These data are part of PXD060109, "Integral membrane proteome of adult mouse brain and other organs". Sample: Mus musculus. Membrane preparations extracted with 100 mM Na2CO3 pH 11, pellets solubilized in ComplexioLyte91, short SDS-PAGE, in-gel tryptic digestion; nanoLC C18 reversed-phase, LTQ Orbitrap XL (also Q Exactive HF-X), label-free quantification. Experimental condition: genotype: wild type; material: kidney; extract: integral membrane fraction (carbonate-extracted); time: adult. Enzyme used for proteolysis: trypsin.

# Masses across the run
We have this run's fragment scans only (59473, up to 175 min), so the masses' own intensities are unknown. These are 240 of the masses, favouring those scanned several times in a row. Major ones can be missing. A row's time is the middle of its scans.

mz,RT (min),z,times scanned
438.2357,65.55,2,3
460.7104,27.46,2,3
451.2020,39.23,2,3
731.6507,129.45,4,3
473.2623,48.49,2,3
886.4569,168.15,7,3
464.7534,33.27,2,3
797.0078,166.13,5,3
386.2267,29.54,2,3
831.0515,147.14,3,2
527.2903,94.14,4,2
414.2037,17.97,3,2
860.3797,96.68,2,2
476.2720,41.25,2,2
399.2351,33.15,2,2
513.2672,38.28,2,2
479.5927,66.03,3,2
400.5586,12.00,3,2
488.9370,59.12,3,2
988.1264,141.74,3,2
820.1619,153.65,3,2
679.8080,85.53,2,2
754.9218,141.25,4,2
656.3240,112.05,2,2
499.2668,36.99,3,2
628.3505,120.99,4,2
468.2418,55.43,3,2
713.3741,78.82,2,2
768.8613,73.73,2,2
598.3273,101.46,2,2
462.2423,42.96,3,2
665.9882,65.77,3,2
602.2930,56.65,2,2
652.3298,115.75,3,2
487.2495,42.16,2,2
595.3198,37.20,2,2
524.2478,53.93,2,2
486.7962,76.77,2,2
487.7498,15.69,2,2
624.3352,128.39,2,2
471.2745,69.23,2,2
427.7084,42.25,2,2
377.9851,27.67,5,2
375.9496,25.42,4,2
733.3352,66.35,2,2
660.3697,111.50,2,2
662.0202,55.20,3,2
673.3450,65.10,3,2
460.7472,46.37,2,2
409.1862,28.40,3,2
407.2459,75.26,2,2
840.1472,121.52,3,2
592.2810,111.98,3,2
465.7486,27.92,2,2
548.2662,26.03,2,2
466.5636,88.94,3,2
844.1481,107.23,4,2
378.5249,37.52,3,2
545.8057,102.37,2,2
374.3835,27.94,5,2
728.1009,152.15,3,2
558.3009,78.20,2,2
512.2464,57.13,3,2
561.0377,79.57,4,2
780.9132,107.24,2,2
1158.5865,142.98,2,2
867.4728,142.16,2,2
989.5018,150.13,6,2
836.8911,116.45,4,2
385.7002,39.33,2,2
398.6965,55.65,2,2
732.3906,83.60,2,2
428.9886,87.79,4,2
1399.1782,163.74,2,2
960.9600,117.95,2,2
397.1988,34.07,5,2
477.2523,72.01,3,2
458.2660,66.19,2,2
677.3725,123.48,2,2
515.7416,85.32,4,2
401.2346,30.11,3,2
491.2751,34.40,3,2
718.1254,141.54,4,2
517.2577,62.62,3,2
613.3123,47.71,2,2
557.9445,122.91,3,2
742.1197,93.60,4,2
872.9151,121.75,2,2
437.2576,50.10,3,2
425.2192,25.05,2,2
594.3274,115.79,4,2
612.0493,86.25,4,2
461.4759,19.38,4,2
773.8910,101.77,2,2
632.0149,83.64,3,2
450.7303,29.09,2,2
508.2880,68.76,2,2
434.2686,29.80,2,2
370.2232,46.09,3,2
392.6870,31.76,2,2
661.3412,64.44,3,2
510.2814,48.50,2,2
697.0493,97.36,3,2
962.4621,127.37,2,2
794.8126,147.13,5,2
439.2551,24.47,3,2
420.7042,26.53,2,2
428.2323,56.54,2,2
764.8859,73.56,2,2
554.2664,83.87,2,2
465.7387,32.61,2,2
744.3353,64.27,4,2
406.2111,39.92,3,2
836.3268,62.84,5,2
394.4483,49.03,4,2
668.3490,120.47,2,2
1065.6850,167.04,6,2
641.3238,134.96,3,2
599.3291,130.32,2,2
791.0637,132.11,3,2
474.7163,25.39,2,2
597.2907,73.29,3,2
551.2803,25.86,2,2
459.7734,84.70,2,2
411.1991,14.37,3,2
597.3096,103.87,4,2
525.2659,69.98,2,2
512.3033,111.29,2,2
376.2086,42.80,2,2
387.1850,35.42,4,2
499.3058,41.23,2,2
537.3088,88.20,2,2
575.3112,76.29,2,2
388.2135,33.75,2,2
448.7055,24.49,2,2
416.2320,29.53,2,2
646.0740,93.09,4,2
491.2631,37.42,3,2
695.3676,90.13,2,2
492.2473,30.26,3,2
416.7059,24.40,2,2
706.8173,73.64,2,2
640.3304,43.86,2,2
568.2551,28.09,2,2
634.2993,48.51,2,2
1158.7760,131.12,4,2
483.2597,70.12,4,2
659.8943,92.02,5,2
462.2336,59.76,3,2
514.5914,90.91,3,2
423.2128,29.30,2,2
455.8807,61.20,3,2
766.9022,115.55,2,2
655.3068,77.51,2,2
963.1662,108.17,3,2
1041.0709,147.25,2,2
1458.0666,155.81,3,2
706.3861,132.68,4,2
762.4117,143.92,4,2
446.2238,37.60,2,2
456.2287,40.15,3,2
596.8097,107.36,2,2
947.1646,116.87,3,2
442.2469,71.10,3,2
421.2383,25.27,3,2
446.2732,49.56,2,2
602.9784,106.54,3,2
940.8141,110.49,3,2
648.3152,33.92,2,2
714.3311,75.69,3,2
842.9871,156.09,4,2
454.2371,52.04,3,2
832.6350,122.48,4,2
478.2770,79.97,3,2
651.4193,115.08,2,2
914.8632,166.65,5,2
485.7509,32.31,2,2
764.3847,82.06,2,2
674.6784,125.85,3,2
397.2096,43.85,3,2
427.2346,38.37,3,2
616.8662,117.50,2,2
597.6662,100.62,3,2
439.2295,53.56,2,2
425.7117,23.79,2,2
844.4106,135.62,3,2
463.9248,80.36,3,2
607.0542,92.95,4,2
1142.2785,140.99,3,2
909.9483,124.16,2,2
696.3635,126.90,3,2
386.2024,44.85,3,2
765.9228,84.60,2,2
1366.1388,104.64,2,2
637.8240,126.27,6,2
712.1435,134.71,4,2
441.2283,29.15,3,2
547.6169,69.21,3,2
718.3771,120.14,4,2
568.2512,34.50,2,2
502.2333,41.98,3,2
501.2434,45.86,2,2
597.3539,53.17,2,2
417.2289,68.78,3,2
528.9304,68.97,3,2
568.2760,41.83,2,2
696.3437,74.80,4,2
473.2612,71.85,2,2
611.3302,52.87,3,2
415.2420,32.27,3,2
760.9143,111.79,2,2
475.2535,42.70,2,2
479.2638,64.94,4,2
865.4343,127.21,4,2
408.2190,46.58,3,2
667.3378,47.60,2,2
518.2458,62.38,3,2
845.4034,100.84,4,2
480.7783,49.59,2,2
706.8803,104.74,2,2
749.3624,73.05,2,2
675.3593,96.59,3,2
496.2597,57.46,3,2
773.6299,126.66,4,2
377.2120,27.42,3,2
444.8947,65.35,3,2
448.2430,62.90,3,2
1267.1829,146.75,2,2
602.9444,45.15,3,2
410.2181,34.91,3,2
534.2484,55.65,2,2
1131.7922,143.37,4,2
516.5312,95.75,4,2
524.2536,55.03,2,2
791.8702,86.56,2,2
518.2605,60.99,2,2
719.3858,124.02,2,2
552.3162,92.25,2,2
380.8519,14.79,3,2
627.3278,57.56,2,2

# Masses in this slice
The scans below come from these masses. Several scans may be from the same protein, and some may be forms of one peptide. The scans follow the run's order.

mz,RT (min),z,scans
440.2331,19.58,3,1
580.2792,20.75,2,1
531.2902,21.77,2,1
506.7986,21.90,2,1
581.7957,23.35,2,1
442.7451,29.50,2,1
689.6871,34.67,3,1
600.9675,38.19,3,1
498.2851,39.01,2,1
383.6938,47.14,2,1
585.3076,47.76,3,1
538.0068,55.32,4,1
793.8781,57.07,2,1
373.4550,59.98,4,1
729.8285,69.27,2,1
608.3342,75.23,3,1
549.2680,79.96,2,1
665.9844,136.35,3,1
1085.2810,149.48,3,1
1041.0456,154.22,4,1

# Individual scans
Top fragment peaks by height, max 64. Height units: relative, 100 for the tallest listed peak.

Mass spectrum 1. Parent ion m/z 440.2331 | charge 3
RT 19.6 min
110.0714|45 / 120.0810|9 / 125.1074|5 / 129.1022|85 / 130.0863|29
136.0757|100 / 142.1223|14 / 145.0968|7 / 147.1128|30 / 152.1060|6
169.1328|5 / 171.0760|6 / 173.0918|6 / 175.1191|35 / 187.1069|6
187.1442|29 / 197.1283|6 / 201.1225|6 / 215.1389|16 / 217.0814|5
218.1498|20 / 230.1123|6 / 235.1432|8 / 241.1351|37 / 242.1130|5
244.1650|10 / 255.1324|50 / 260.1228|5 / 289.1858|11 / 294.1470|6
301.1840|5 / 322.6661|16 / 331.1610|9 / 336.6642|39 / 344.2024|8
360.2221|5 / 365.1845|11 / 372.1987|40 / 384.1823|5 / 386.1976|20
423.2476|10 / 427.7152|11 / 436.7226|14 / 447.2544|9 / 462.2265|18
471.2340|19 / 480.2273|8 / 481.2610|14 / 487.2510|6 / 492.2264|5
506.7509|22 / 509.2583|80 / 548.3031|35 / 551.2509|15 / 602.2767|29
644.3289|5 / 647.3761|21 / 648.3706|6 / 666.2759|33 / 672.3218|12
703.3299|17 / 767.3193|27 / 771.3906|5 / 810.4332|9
Best match: RASGHYVTSAAAK (confidence 99%)
From: Cordon-bleu protein-like 1 (Cobll1, Q3UMF0)
Fragment matches: Imm-Y 136.0757; y1-H2O 129.1022; b5 509.2583; b5^2 255.1324; Imm-H 110.0714; b4 372.1987; b6^2 336.6642; y6 548.3031; y1 147.1128; y1-NH3 130.0863; b10-H2O^2 506.7509; y7 647.3761; b7^2 386.1976; y2 218.1498; b9-H2O^2 471.2340; a5 481.2610; b8^2 436.7226; b6 672.3218; y3 289.1858; b8-H2O^2 427.7152; y8 810.4332; y5 447.2544; internal TSAA 331.1610; a4 344.2024; y3^2 145.0968; internal SAA 230.1123; y2-NH3 201.1225; b7 771.3906; internal TSA 260.1228; a6 644.3289; internal TSA-H2O 242.1130; b5-NH3 492.2264; y4 360.2221
Apparently also in the isolation window: LTDADAM[Oxidation]K [z=2] - b2 215.1389; y2 294.1470; y3 365.1845; y5 551.2509; y6 666.2759; y7 767.3193

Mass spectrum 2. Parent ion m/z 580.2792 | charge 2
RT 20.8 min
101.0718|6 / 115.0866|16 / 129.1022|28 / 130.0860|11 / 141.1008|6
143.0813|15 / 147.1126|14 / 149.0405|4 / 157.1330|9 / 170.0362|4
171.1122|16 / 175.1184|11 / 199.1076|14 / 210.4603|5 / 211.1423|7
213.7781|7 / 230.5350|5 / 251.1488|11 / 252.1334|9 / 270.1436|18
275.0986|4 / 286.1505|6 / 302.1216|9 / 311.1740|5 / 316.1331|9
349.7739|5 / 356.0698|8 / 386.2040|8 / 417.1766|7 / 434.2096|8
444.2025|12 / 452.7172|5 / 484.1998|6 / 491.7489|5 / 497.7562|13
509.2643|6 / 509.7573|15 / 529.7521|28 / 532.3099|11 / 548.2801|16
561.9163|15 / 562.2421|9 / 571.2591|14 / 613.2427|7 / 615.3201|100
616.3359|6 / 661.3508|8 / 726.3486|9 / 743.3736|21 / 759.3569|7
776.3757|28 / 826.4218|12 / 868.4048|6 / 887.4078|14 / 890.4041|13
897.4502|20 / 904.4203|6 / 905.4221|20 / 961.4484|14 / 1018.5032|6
Best match: TPAM[Oxidation]QPAGSAGR (confidence 99%)
From: a variant or close relative of Cordon-bleu protein-like 1 (Cobll1, Q3UMF0)
Fragment matches: y7 615.3201; y11^2 529.7521; y8 743.3736; y10-CH4SO 897.4502; b3 270.1436; a2 171.1122; precursor-CH4SO^2 548.2801; y10 961.4484; b2 199.1076; y11-CH4SO^2 497.7562; y9 890.4041; y1 175.1184; b3-H2O 252.1334; y8-NH3 726.3486; internal PAM[Oxidation] 316.1331; b4 417.1766; y3-NH3 286.1505; Imm-Q 101.0718

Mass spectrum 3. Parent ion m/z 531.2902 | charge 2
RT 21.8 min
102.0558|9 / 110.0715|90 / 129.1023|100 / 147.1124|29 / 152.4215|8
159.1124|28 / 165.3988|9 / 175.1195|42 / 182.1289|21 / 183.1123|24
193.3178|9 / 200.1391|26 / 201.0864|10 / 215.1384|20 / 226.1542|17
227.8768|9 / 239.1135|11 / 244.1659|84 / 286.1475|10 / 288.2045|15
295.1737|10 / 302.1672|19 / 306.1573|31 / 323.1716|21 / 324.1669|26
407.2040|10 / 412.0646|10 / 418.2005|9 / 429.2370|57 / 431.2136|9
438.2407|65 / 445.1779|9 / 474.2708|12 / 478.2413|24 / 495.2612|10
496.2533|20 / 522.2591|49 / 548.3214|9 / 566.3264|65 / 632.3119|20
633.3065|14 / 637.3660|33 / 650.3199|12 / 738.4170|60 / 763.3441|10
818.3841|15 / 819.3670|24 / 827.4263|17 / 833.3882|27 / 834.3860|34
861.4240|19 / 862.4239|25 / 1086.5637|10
Best match: SVHTAPGPAPK (confidence 99%)
From: Cordon-bleu protein-like 1 (Cobll1, Q3UMF0)
Fragment matches: y1-H2O 129.1023; Imm-H 110.0715; y2 244.1659; y9^2 438.2407; y6 566.3264; y8 738.4170; y9-H2O^2 429.2370; y7 637.3660; b3-H2O 306.1573; y1 147.1124; a2 159.1124; b3 324.1669; b5-H2O 478.2413; internal APGP 323.1716; b7-H2O 632.3119; b5 496.2533; y2-H2O 226.1542; b7 650.3199; internal HT 239.1135; b4-H2O 407.2040

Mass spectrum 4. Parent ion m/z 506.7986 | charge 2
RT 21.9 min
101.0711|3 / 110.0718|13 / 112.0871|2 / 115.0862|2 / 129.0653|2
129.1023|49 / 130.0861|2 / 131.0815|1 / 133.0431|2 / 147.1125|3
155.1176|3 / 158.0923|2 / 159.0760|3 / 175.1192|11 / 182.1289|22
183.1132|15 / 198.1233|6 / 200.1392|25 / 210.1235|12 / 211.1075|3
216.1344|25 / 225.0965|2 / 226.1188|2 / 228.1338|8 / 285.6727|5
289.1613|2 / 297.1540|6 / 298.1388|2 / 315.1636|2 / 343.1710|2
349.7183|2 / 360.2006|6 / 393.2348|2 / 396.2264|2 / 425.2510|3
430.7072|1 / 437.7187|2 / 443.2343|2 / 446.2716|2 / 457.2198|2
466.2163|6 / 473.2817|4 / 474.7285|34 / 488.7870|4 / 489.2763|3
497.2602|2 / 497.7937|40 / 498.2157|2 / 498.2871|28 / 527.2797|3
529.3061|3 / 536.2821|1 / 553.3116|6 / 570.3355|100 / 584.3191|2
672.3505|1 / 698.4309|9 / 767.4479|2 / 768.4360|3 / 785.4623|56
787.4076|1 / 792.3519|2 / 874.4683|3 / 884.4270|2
Best match: QVSKPLANR (confidence 99%)
From: Optic atrophy 3 protein homolog (Opa3, Q505D7)
Fragment matches: y5 570.3355; y7 785.4623; precursor-H2O^2 497.7937; precursor-NH3^2 498.2871; a2 200.1392; internal SK 216.1344; b2-H2O 210.1235; y1 175.1192; y6 698.4309; b2 228.1338; y3 360.2006; internal SK-H2O 198.1233; b3-H2O 297.1540; y5-NH3 553.3116; y5^2 285.6727; y4 473.2817; y7-NH3 768.4360; a1 101.0711; b4-H2O 425.2510; b2-NH3 211.1075; Imm-R-NH3 112.0871; y2 289.1613; b3 315.1636; y1-NH3 158.0923; y7^2 393.2348; y7-H2O 767.4479; y6^2 349.7183; internal PLAN 396.2264; y3-NH3 343.1710; b3-NH3 298.1388

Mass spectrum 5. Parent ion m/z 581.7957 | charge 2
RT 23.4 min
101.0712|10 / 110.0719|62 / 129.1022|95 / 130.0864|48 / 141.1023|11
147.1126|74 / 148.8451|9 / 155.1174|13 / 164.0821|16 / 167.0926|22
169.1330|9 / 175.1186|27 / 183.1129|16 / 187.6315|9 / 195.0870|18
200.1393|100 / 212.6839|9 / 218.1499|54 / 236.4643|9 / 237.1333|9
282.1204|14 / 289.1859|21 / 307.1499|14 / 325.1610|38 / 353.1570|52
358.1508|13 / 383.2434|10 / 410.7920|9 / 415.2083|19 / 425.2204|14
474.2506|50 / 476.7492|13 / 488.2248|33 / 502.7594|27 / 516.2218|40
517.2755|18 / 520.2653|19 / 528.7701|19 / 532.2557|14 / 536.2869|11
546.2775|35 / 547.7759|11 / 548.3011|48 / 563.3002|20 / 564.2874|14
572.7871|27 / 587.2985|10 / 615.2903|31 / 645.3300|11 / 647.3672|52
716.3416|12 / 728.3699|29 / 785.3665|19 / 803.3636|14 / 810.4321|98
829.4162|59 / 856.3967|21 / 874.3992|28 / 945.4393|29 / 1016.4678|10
Against scan 1, the neutral mass is about 156.10 Da lighter. Recurring here: scan 1's y1, y2, y3, y6, y7 and y8. Moved by the same mass: scan 1's b5 to 353.1570 (b4 here), b6 to 516.2218 (b5 here), b7 to 615.2903 (b6 here).
Best match: ASGHYVTSAAAK (confidence 99%)
From: Cordon-bleu protein-like 1 (Cobll1, Q3UMF0)
Fragment matches: y2-H2O 200.1393; y8 810.4321; y1-H2O 129.1022; y1 147.1126; Imm-H 110.0719; y2 218.1499; y7 647.3672; b4 353.1570; y9^2 474.2506; y6 548.3011; y1-NH3 130.0864; b5 516.2218; a4 325.1610; y11^2 546.2775; a5 488.2248; b6 615.2903; b10 945.4393; b9 874.3992; y10^2 502.7594; precursor-H2O^2 572.7871; internal GH-CO 167.0926; y3 289.1859; b9-H2O 856.3967; b8-H2O 785.3665; internal GH 195.0870; b8 803.3636; internal SGH 282.1204; internal GHY 358.1508; b7 716.3416; b11 1016.4678

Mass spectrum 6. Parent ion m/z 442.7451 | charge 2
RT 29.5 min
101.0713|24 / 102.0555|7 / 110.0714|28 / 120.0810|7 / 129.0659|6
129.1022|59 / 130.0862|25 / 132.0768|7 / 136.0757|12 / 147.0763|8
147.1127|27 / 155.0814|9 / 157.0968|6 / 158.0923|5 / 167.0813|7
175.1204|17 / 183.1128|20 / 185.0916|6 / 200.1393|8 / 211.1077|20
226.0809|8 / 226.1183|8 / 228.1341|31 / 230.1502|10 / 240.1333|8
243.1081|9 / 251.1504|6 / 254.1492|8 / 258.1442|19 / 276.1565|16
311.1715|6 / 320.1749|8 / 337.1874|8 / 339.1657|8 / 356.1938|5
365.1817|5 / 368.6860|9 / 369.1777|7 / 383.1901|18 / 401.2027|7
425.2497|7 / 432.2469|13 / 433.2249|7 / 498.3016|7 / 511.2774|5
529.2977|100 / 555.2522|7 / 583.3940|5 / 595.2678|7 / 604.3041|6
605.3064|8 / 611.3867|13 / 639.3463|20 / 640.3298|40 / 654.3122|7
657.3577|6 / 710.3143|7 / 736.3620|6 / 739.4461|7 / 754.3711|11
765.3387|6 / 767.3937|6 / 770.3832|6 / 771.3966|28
Best match: LNQPGVEK (confidence 99%)
From: Cordon-bleu protein-like 1 (Cobll1, Q3UMF0)
Fragment matches: y5 529.2977; y1-H2O 129.1022; y6-NH3 640.3298; b2 228.1341; y7 771.3966; y1 147.1127; y1-NH3 130.0862; Imm-Q 101.0713; y6-H2O 639.3463; b2-NH3 211.1077; y2-H2O 258.1442; internal PGVE 383.1901; y2 276.1565; y4 432.2469; y7-NH3 754.3711; internal PG 155.0814; internal NQ 243.1081; a2 200.1393; y6-H2O^2 320.1749; internal QP 226.1183; internal PGV 254.1492; b3-NH3 339.1657; Imm-E 102.0555; y6 657.3577; internal GV 157.0968; b3 356.1938

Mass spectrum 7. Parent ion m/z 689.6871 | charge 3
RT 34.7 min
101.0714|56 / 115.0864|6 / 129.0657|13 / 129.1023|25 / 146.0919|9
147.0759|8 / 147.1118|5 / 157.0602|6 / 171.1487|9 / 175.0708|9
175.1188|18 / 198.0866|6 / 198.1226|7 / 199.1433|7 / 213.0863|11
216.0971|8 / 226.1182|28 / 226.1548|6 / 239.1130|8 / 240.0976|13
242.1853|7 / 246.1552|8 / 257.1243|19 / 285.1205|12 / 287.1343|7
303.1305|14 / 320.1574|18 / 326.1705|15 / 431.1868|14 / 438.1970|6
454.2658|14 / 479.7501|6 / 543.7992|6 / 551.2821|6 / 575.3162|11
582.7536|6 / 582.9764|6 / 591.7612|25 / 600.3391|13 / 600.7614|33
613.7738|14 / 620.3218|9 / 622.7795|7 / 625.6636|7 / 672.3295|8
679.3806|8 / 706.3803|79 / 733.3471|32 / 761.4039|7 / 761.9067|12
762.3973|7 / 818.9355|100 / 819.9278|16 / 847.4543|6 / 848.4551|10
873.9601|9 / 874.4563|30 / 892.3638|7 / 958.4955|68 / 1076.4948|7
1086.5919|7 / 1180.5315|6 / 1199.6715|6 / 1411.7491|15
Best match: SSQQPQPDLKPKPSSGTER (confidence 99%)
From: Cordon-bleu protein-like 1 (Cobll1, Q3UMF0)
Fragment matches: y15^2 818.9355; y13^2 706.3803; y9 958.4955; Imm-Q 101.0714; y7 733.3471; y16-NH3^2 874.4563; internal QP 226.1182; internal QQ 257.1243; y1 175.1188; internal PDL 326.1705; y13 1411.7491; internal PDLK 454.2658; b3 303.1305; b4 431.1868; y11^2 600.3391; y14-H2O^2+i 761.9067; b3-H2O 285.1205; internal PD 213.0863; b2 175.0708; y16-H2O^2 873.9601; internal PQPDLK 679.3806; a2 147.0759; internal SQ 216.0971; y10 1086.5919; internal QP-CO 198.1226; y2-NH3 287.1343; y14-H2O^2 761.4039; internal LK 242.1853; internal KP 226.1548; y9^2 479.7501; internal PQPDL 551.2821; y11 1199.6715; y10^2 543.7992; b2-H2O 157.0602; internal PQPD 438.1970; internal SQ-H2O 198.0866

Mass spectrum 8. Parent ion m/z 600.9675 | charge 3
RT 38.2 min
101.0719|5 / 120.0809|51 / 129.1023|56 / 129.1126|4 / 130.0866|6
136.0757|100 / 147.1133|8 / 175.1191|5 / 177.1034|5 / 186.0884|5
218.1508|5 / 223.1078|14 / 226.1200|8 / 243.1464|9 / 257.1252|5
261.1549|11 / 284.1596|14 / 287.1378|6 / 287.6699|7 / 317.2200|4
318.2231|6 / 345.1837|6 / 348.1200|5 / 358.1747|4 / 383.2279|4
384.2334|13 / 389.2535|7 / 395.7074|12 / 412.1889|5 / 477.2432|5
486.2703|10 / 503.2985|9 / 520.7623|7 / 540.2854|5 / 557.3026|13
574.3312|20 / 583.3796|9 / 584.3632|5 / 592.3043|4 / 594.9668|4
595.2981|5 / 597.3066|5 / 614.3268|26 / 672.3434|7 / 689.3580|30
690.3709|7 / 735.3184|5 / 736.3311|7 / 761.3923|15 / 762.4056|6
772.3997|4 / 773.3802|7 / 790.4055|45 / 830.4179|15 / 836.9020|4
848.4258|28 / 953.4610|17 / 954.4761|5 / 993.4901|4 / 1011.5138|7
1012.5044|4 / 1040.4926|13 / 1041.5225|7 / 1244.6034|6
Best match: KTGQAAGFSYTDANKNK (confidence 99%)
From: Cytochrome c, somatic (Cycs, P62897)
Fragment matches: Imm-Y 136.0757; y1-H2O 129.1023; Imm-F 120.0809; y7 790.4055; y6 689.3580; b9 848.4258; b7 614.3268; y5 574.3312; y8 953.4610; b9-H2O 830.4179; b8 761.3923; y9 1040.4926; b6 557.3026; y7^2 395.7074; y2 261.1549; b5 486.2703; y2-H2O 243.1464; y4 503.2985; y1 147.1133; y6-NH3 672.3434; y3 389.2535; y5^2 287.6699; y7-NH3 773.3802; y9^2 520.7623; internal TGQ 287.1378; y1-NH3 130.0866; y11 1244.6034; y6^2 345.1837; Imm-Q 101.0719; b7-NH3 597.3066; internal GQ 186.0884; internal GQA 257.1252; y8^2 477.2432; b6-NH3 540.2854; precursor-NH3^3 595.2981; b10-H2O 993.4901; y16^2 836.9020; internal TGQA 358.1747; y7-H2O 772.3997; precursor-H2O^3 594.9668

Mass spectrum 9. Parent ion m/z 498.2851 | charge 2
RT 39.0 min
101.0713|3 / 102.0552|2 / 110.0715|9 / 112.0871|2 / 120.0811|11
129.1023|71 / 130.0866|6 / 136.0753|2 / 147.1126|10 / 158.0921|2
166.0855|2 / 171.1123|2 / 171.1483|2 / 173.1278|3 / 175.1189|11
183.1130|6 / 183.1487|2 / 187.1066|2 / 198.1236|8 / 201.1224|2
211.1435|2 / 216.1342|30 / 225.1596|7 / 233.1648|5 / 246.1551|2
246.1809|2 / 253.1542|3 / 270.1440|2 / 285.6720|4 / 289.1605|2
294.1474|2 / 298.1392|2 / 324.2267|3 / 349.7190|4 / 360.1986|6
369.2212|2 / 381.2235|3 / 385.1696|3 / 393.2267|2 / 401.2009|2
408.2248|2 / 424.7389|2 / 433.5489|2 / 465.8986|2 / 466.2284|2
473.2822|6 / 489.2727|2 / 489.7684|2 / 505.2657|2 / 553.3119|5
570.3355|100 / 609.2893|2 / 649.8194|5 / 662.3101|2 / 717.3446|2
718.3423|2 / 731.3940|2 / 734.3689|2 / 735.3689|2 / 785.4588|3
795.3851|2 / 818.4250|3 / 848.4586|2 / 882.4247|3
Compared with scan 4, the neutral mass is about 17.03 Da lighter. Shared peaks include scan 4's y1, y2, y3, y4, y5, y5^2, y6^2 and y7. Moved by the same mass: scan 4's b3 to 298.1392.
Best match: [Gln->pyro-Glu]-QVSKPLANR (confidence 99%)
From: Optic atrophy 3 protein homolog (Opa3, Q505D7)
Fragment matches: y5 570.3355; y1 175.1189; a2 183.1130; y3 360.1986; y4 473.2822; y5-NH3 553.3119; y5^2 285.6720; y6^2 349.7190; Imm-Q 101.0713; y7 785.4588; precursor-NH3^2 489.7684; y1-NH3 158.0921; Imm-R-NH3 112.0871; b3 298.1392; a3 270.1440; y2 289.1605; b4-H2O 408.2248

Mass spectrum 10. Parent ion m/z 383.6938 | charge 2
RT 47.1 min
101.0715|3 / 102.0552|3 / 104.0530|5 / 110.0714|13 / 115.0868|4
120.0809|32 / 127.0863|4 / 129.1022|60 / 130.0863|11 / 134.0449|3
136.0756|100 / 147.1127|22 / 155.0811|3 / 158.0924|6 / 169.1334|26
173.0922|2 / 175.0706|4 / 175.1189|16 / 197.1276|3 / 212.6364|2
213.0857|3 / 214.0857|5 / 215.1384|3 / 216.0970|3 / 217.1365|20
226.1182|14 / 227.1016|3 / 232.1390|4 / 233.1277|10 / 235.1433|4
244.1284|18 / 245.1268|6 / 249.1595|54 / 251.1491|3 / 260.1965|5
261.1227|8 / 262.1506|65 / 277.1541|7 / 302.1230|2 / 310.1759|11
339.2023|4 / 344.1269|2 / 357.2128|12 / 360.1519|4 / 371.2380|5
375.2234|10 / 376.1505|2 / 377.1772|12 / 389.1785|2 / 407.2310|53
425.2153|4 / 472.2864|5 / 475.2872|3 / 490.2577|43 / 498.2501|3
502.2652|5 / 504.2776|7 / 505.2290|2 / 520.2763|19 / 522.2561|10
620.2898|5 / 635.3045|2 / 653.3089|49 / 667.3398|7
Best match: no confident match

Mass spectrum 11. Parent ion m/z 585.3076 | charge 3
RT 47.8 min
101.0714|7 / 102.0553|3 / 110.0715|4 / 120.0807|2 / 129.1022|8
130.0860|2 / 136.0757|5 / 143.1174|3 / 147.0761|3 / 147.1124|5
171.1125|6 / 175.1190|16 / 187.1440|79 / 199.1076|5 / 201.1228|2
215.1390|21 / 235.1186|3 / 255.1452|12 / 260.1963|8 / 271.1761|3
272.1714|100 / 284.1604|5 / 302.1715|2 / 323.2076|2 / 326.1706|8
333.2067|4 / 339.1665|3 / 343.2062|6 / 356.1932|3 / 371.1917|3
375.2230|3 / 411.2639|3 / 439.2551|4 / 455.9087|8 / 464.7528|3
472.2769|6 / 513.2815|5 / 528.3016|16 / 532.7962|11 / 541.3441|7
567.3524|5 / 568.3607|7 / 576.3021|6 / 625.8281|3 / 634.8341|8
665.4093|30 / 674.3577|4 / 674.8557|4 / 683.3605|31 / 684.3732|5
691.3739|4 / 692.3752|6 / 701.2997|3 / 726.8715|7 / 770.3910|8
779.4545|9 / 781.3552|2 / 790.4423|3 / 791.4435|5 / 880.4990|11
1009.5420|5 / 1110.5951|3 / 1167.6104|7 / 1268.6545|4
Best match: TLSSPTGTETNPPKAPR (confidence 99%)
From: Cordon-bleu protein-like 1 (Cobll1, Q3UMF0)
Fragment matches: y2 272.1714; a2 187.1440; y13^2 683.3605; y6 665.4093; b2 215.1390; y1 175.1190; y2-NH3 255.1452; y8 880.4990; y7 779.4545; y15^2 770.3910; y12^2 634.8341; y11 1167.6104; y5 568.3607; y14^2 726.8715; y3 343.2062; internal PT-CO 171.1125; y9 1009.5420; internal PT 199.1076; b3-H2O 284.1604; y13-H2O^2+i 674.8557; y6^2 333.2067; y12 1268.6545; y13-H2O^2 674.3577; y10 1110.5951; b4-H2O 371.1917; Imm-E 102.0553; y12-H2O^2 625.8281; internal PPK 323.2076; internal LS 201.1228; b3 302.1715

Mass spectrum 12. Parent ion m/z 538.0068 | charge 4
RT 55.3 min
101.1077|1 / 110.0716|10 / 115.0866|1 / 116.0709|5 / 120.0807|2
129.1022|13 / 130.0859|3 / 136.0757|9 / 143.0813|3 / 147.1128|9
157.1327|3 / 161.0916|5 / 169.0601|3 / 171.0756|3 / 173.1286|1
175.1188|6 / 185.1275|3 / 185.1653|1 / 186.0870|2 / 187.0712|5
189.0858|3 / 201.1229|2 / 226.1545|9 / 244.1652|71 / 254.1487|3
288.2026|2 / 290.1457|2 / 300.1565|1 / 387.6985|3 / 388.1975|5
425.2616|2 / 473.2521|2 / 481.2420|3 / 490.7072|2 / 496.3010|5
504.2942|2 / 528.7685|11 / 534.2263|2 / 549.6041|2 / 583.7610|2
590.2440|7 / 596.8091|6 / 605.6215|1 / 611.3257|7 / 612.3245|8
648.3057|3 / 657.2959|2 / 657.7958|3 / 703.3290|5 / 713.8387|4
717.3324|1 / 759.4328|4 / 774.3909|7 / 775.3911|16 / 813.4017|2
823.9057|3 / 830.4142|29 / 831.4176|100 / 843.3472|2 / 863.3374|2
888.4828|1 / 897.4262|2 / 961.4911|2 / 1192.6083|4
Best match: STEGQGPYHPVVGHIGNEDR (confidence 90%)
From: Cordon-bleu protein-like 1 (Cobll1, Q3UMF0)
Fragment matches: Imm-H 110.0716; Imm-Y 136.0757; y5 590.2440; y1 175.1188; y11^2 596.8091; y6 703.3290; a2 161.0916; y11 1192.6083; y15^2 823.9057; b2-H2O 171.0756; b2 189.0858; y2 290.1457; b7 657.2959; y15^3 549.6041; y8 897.4262

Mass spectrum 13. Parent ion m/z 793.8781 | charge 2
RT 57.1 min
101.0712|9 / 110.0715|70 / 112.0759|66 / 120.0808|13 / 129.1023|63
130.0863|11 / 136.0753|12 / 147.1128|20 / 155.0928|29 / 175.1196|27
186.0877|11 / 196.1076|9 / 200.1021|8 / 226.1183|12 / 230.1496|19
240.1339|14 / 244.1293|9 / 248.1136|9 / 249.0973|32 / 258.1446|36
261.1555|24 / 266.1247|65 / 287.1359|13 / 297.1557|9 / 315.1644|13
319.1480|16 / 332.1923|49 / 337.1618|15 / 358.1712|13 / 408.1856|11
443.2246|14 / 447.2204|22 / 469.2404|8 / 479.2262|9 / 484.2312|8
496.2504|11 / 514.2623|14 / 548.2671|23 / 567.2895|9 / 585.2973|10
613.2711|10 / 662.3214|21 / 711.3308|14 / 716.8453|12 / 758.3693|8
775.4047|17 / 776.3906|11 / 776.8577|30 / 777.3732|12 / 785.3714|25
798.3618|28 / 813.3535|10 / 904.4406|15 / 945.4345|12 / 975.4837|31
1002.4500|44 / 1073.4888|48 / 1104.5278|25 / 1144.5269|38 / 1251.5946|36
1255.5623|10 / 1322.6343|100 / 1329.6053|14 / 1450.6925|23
Best match: K[Formyl]TGQAAGFSYTDANK (confidence 55%); alternatively [Formyl]-KTGQAAGFSYTDANK (confidence 30%)
The peaks do not settle the modification site.
From: Cytochrome c, somatic (Cycs, P62897)
Fragment matches, assuming the first: a1 129.1023; y3 332.1923; y10 1073.4888; y9 1002.4500; y11 1144.5269; b2 258.1446; y7 798.3618; y2 261.1555; y5 548.2671; y4 447.2204; y1 147.1128; a2 230.1496; y6 711.3308; b2-H2O 240.1339; y13 1329.6053; b4 443.2246; b5 514.2623; b3 315.1644; internal TGQA 358.1712; internal TGQ 287.1359; Imm-F 120.0808; Imm-Y 136.0753; y8 945.4345; b5-H2O 496.2504; y1-NH3 130.0863; internal GQ 186.0877; b12 1255.5623; b6 585.2973; b6-H2O 567.2895; Imm-Q 101.0712; y2-NH3 244.1293; b3-H2O 297.1557; internal QA 200.1021

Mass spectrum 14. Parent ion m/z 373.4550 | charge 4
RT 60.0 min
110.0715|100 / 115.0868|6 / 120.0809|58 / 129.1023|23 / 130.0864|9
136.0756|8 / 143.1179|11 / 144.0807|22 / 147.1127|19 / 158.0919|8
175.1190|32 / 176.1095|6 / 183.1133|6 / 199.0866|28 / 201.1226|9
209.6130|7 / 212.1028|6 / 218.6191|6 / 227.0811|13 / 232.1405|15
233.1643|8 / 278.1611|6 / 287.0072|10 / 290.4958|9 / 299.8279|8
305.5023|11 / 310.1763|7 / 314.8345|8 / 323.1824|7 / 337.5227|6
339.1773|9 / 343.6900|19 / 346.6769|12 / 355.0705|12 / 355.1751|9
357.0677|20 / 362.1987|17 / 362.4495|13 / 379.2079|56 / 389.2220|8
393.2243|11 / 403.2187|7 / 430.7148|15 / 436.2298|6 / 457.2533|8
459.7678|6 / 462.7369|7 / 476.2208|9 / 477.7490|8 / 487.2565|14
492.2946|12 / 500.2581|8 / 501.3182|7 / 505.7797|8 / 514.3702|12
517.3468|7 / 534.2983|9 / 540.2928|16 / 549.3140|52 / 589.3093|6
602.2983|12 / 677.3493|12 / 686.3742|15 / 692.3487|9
Best match: H[Carbamidomethyl]KTGPNLHGLFGR (confidence 35%); alternatively HK[Carbamidomethyl]TGPNLHGLFGR (confidence 25%); alternatively [Carbamidomethyl]-HKTGPNLHGLFGR (confidence 10%); alternatively something unlisted (confidence 30%)
The peaks do not settle the modification site.
From: Cytochrome c, somatic (Cycs, P62897), if the peptide is right
Fragment matches, assuming the first: Imm-H 110.0715; Imm-F 120.0809; y3 379.2079; y5 549.3140; y1 175.1190; y6^2 343.6900; y2 232.1405; y6 686.3742; b6^2 346.6769; y4 492.2946; b6 692.3487; b9^2 500.2581; y1-NH3 158.0919; y8^2 457.2533; y9^2 505.7797; b8^3 314.8345; b2 323.1824; b7^2 403.2187; y9^3 337.5227; internal PN 212.1028

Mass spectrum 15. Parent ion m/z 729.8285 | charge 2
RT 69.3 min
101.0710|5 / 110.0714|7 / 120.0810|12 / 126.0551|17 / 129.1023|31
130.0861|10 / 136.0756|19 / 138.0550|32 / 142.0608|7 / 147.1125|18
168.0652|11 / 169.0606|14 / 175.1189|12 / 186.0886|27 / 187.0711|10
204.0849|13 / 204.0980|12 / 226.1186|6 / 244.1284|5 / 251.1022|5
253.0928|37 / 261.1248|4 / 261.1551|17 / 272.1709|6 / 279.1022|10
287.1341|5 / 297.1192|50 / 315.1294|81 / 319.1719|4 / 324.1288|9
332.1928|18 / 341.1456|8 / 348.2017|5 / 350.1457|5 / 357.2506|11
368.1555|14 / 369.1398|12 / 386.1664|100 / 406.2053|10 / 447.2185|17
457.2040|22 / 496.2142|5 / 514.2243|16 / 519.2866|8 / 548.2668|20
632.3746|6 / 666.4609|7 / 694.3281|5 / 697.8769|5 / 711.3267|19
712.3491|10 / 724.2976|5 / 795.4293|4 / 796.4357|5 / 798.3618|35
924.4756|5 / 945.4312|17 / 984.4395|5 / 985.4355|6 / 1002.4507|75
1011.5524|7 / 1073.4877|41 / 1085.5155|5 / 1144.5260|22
Best match: [Formyl]-TGQAAGFSYTDANK (confidence 80%); alternatively something unlisted (confidence 20%)
From: Cytochrome c, somatic (Cycs, P62897), if the peptide is right
Fragment matches: b4 386.1664; b3 315.1294; y9 1002.4507; b3-H2O 297.1192; y10 1073.4877; y7 798.3618; y1-H2O 129.1023; internal GQ 186.0886; b5 457.2040; y11 1144.5260; y5 548.2668; Imm-Y 136.0756; y6 711.3267; y3 332.1928; y1 147.1125; y8 945.4312; y2 261.1551; y4 447.2185; b6 514.2243; b2-H2O 169.0606; b4-H2O 368.1555; b4-NH3 369.1398; Imm-F 120.0810; b2 187.0711; y1-NH3 130.0861; y9-H2O+i 985.4355; internal SY 251.1022; y2-NH3 244.1284; y9-H2O 984.4395; b6-H2O 496.2142; a3 287.1341; Imm-Q 101.0710

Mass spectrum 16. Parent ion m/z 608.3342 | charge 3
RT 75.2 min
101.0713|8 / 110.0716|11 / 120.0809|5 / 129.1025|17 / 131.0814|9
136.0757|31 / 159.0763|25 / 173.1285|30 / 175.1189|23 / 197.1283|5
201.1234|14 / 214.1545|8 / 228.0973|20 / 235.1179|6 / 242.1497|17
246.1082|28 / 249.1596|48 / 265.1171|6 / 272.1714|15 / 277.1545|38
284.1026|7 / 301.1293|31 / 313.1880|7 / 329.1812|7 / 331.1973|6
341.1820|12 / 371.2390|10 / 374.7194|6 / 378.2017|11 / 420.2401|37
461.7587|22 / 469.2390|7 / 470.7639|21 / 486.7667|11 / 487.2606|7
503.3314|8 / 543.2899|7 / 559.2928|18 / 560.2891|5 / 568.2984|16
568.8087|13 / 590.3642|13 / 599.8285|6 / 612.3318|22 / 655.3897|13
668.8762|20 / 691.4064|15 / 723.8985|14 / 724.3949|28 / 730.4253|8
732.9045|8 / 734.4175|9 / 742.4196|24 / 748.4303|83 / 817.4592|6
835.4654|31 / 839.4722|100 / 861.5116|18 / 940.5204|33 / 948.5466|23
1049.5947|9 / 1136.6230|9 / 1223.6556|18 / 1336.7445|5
Best match: TGSLQLSSTSIGTSSLKR (confidence 99%)
From: Cordon-bleu protein-like 1 (Cobll1, Q3UMF0)
Fragment matches: y7 748.4303; b3 246.1082; y14-NH3^2 724.3949; b2 159.0763; y1 175.1189; y9 948.5466; y12^2 612.3318; y13^2 668.8762; b3-H2O 228.0973; y12 1223.6556; y8 861.5116; y6 691.4064; y14-H2O^2 723.8985; y5 590.3642; b4-H2O 341.1820; y10 1049.5947; a2 131.0814; y11 1136.6230; Imm-Q 101.0713; y14^2 732.9045; y4 503.3314; y7-H2O 730.4253; internal SLQ 329.1812; b5-H2O 469.2390; y7^2 374.7194; y13 1336.7445
Apparently also in the isolation window: LYTPSGNIVPR [z=2] - y2 272.1714; b2 277.1545; y3 371.2390; b3 378.2017; y6 655.3897; y7 742.4196; y8 839.4722; y9 940.5204

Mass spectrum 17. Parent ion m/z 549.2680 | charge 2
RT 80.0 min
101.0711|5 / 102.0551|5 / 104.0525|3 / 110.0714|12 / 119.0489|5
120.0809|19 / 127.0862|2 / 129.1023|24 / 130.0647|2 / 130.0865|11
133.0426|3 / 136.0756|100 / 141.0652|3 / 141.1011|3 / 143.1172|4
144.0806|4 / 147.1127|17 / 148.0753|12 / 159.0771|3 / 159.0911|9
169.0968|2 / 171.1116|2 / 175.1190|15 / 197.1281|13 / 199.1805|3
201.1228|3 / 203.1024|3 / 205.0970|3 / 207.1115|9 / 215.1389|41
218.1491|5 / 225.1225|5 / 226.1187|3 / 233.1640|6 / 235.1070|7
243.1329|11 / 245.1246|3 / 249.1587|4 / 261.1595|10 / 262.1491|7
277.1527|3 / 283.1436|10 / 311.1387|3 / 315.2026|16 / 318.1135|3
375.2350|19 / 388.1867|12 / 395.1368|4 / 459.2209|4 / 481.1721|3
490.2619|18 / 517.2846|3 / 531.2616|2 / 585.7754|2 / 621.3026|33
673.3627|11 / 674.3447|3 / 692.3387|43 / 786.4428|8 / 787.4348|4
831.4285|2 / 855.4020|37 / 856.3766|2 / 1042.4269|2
Best match: ELYAMDISR (confidence 99%)
From: Cordon-bleu protein-like 1 (Cobll1, Q3UMF0)
Fragment matches: Imm-Y 136.0756; y6 692.3387; a2 215.1389; y7 855.4020; y5 621.3026; y3 375.2350; y4 490.2619; y1 175.1190; b3-H2O 388.1867; b2 243.1329; internal YA-CO 207.1115; internal YA 235.1070; y2 262.1491; a1 102.0551; b2-H2O 225.1225; internal LY-CO 249.1587; b4-H2O 459.2209; y2-NH3 245.1246; Imm-M 104.0525; internal IS 201.1228; internal AMD 318.1135; internal LY 277.1527; internal YAMD 481.1721

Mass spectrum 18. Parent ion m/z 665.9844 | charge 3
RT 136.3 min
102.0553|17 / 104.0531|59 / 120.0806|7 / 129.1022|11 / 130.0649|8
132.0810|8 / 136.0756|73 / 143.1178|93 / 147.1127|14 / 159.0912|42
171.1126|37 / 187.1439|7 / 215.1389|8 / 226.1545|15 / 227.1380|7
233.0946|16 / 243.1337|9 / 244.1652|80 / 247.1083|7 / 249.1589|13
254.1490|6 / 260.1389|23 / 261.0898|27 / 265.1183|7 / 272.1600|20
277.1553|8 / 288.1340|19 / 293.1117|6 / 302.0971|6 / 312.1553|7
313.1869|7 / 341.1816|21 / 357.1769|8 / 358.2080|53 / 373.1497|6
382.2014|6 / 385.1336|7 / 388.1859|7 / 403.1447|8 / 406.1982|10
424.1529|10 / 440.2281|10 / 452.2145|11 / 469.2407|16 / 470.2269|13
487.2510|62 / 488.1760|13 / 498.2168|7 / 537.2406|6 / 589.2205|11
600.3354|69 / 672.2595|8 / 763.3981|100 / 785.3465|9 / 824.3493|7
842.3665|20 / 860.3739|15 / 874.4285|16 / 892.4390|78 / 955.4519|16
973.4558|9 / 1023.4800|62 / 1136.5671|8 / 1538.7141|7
Best match: GITWGEDTLMEYLENPK (confidence 99%)
From: Cytochrome c, somatic (Cycs, P62897)
Fragment matches: y6 763.3981; a2 143.1178; y2 244.1652; y7 892.4390; Imm-Y 136.0756; y5 600.3354; y4 487.2510; y8 1023.4800; Imm-M 104.0531; y3 358.2080; Imm-W 159.0912; b2 171.1126; internal ME 261.0898; internal TW-CO 260.1389; y3-NH3 341.1816; b8-H2O 842.3665; b3 272.1600; internal TW 288.1340; Imm-E 102.0553; y7-H2O 874.4285; b9-H2O 955.4519; y4-H2O 469.2407; internal ME-CO 233.0946; y2-H2O 226.1545; b8 860.3739; y1 147.1127; internal WGED 488.1760; internal YL-CO 249.1589; y4-NH3 470.2269; y1-H2O 129.1022; internal MEY 424.1529; b4-H2O 440.2281; internal EYL 406.1982; internal LE 243.1337; b9 973.4558; internal YL 277.1553; internal IT 215.1389; internal LEN 357.1769; internal GEDT 403.1447; y9 1136.5671; internal EYL-H2O 388.1859; y2-NH3 227.1380; internal IT-CO 187.1439; internal EY-CO 265.1183; y13 1538.7141; internal WGE 373.1497; internal LMEY 537.2406; internal EY 293.1117; y6^2 382.2014; internal GED 302.0971; b3-H2O 254.1490

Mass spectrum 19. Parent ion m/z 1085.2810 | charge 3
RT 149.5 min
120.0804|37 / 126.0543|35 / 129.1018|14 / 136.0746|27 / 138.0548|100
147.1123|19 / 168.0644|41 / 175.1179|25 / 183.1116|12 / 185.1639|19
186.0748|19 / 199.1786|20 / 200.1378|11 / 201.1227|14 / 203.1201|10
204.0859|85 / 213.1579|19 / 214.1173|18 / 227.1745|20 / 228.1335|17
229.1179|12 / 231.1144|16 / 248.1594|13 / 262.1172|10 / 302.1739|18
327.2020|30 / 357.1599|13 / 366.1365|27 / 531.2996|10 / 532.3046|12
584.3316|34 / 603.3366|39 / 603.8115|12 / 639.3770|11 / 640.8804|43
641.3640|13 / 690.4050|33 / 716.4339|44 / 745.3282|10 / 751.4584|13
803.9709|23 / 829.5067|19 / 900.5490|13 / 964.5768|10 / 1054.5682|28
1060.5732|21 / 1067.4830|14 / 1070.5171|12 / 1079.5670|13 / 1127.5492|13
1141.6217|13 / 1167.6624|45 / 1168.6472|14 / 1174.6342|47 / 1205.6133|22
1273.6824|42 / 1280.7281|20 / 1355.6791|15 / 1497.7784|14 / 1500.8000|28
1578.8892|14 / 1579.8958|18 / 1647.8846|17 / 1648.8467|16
Best match: LLTSDPKVEAILVNIFGGIVNC[Carbamidomethyl]AIIANGITK (confidence 99%)
From: Succinate--CoA ligase [GDP-forming] subunit beta, mitochondrial (Suclg2, Q9Z2I8)
Fragment matches: y11 1174.6342; b11 1167.6624; y7 716.4339; b12^2 640.8804; y12 1273.6824; y6 603.3366; Imm-F 120.0804; b11^2 584.3316; b13^2 690.4050; internal LVN 327.2020; b10 1054.5682; y15 1500.8000; b15^2 803.9709; y10 1060.5732; a2 199.1786; b12 1280.7281; b2 227.1745; internal LV-CO 185.1639; internal LV 213.1579; y8 829.5067; y1 147.1123; internal VN 214.1173; y6^2 302.1739; y16 1647.8846; internal NI 228.1335; y1-H2O 129.1018; b22-H2O^2 1168.6472; y4-NH3^2 201.1227; y9 900.5490; y2 248.1594; internal VE 229.1179; y5 532.3046; internal NI-CO 200.1378; internal FGG 262.1172

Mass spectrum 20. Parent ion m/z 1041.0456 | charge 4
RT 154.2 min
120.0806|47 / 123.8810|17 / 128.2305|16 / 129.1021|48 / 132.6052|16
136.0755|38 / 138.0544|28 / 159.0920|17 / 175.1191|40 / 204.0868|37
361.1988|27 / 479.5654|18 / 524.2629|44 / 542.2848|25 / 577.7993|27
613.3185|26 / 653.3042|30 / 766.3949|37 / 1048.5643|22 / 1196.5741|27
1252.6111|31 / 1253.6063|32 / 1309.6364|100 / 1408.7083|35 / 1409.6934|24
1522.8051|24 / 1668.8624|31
Best match: GTTIKPLNEEAAAELGAELLGEATIFIVGGGC[Carbamidomethyl]LVLEYWR (confidence 90%)
From: Optic atrophy 3 protein homolog (Opa3, Q505D7)
Fragment matches: y11 1309.6364; Imm-F 120.0806; y3 524.2629; y1 175.1191; Imm-Y 136.0755; y5 766.3949; y12 1408.7083; y10+i 1253.6063; y10 1252.6111; y14 1668.8624; y4 653.3042; y2 361.1988; b11^2 577.7993; b12^2 613.3185; b10^2 542.2848; Imm-W 159.0920

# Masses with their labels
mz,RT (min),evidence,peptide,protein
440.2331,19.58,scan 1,RASGHYVTSAAAK,Cobll1
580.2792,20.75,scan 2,TPAM[Oxidation]QPAGSAGR,a variant or close relative of Cobll1
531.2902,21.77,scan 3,SVHTAPGPAPK,Cobll1
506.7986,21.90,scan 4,QVSKPLANR,Opa3
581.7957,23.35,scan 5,ASGHYVTSAAAK,Cobll1
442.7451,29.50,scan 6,LNQPGVEK,Cobll1
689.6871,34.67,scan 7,SSQQPQPDLKPKPSSGTER,Cobll1
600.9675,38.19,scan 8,KTGQAAGFSYTDANKNK,Cycs
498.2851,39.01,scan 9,[Gln->pyro-Glu]-QVSKPLANR,Opa3
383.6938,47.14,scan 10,unassigned,-
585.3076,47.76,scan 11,TLSSPTGTETNPPKAPR,Cobll1
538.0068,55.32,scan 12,STEGQGPYHPVVGHIGNEDR,Cobll1
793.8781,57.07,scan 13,K[Formyl]TGQAAGFSYTDANK (site uncertain),Cycs
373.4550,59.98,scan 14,H[Carbamidomethyl]KTGPNLHGLFGR (only a guess),"Cycs, if the peptide is right"
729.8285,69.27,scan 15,[Formyl]-TGQAAGFSYTDANK (uncertain),"Cycs, if the peptide is right"
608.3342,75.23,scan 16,TGSLQLSSTSIGTSSLKR,Cobll1
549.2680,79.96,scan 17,ELYAMDISR,Cobll1
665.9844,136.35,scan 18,GITWGEDTLMEYLENPK,Cycs
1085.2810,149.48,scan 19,LLTSDPKVEAILVNIFGGIVNC[Carbamidomethyl]AIIANGITK,Suclg2
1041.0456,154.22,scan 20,GTTIKPLNEEAAAELGAELLGEATIFIVGGGC[Carbamidomethyl]LVLEYWR,Opa3

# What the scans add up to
- Scans 1, 2, 3, 5, 6, 7, 11, 12, 16 and 17: 10 peptides of Cordon-bleu protein-like 1 (Cobll1, Q3UMF0) or of its close relatives.
- Scans 4, 9 and 20: 2 peptides of Optic atrophy 3 protein homolog (Opa3, Q505D7). These scans cover residues 18-26 and 65-103 of its 179 residues.
- Scans 8, 13 and 18: 3 peptides of Cytochrome c, somatic (Cycs, P62897). These scans cover residues 40-73 of its 105 residues. Scans 14 and 15 may belong here too.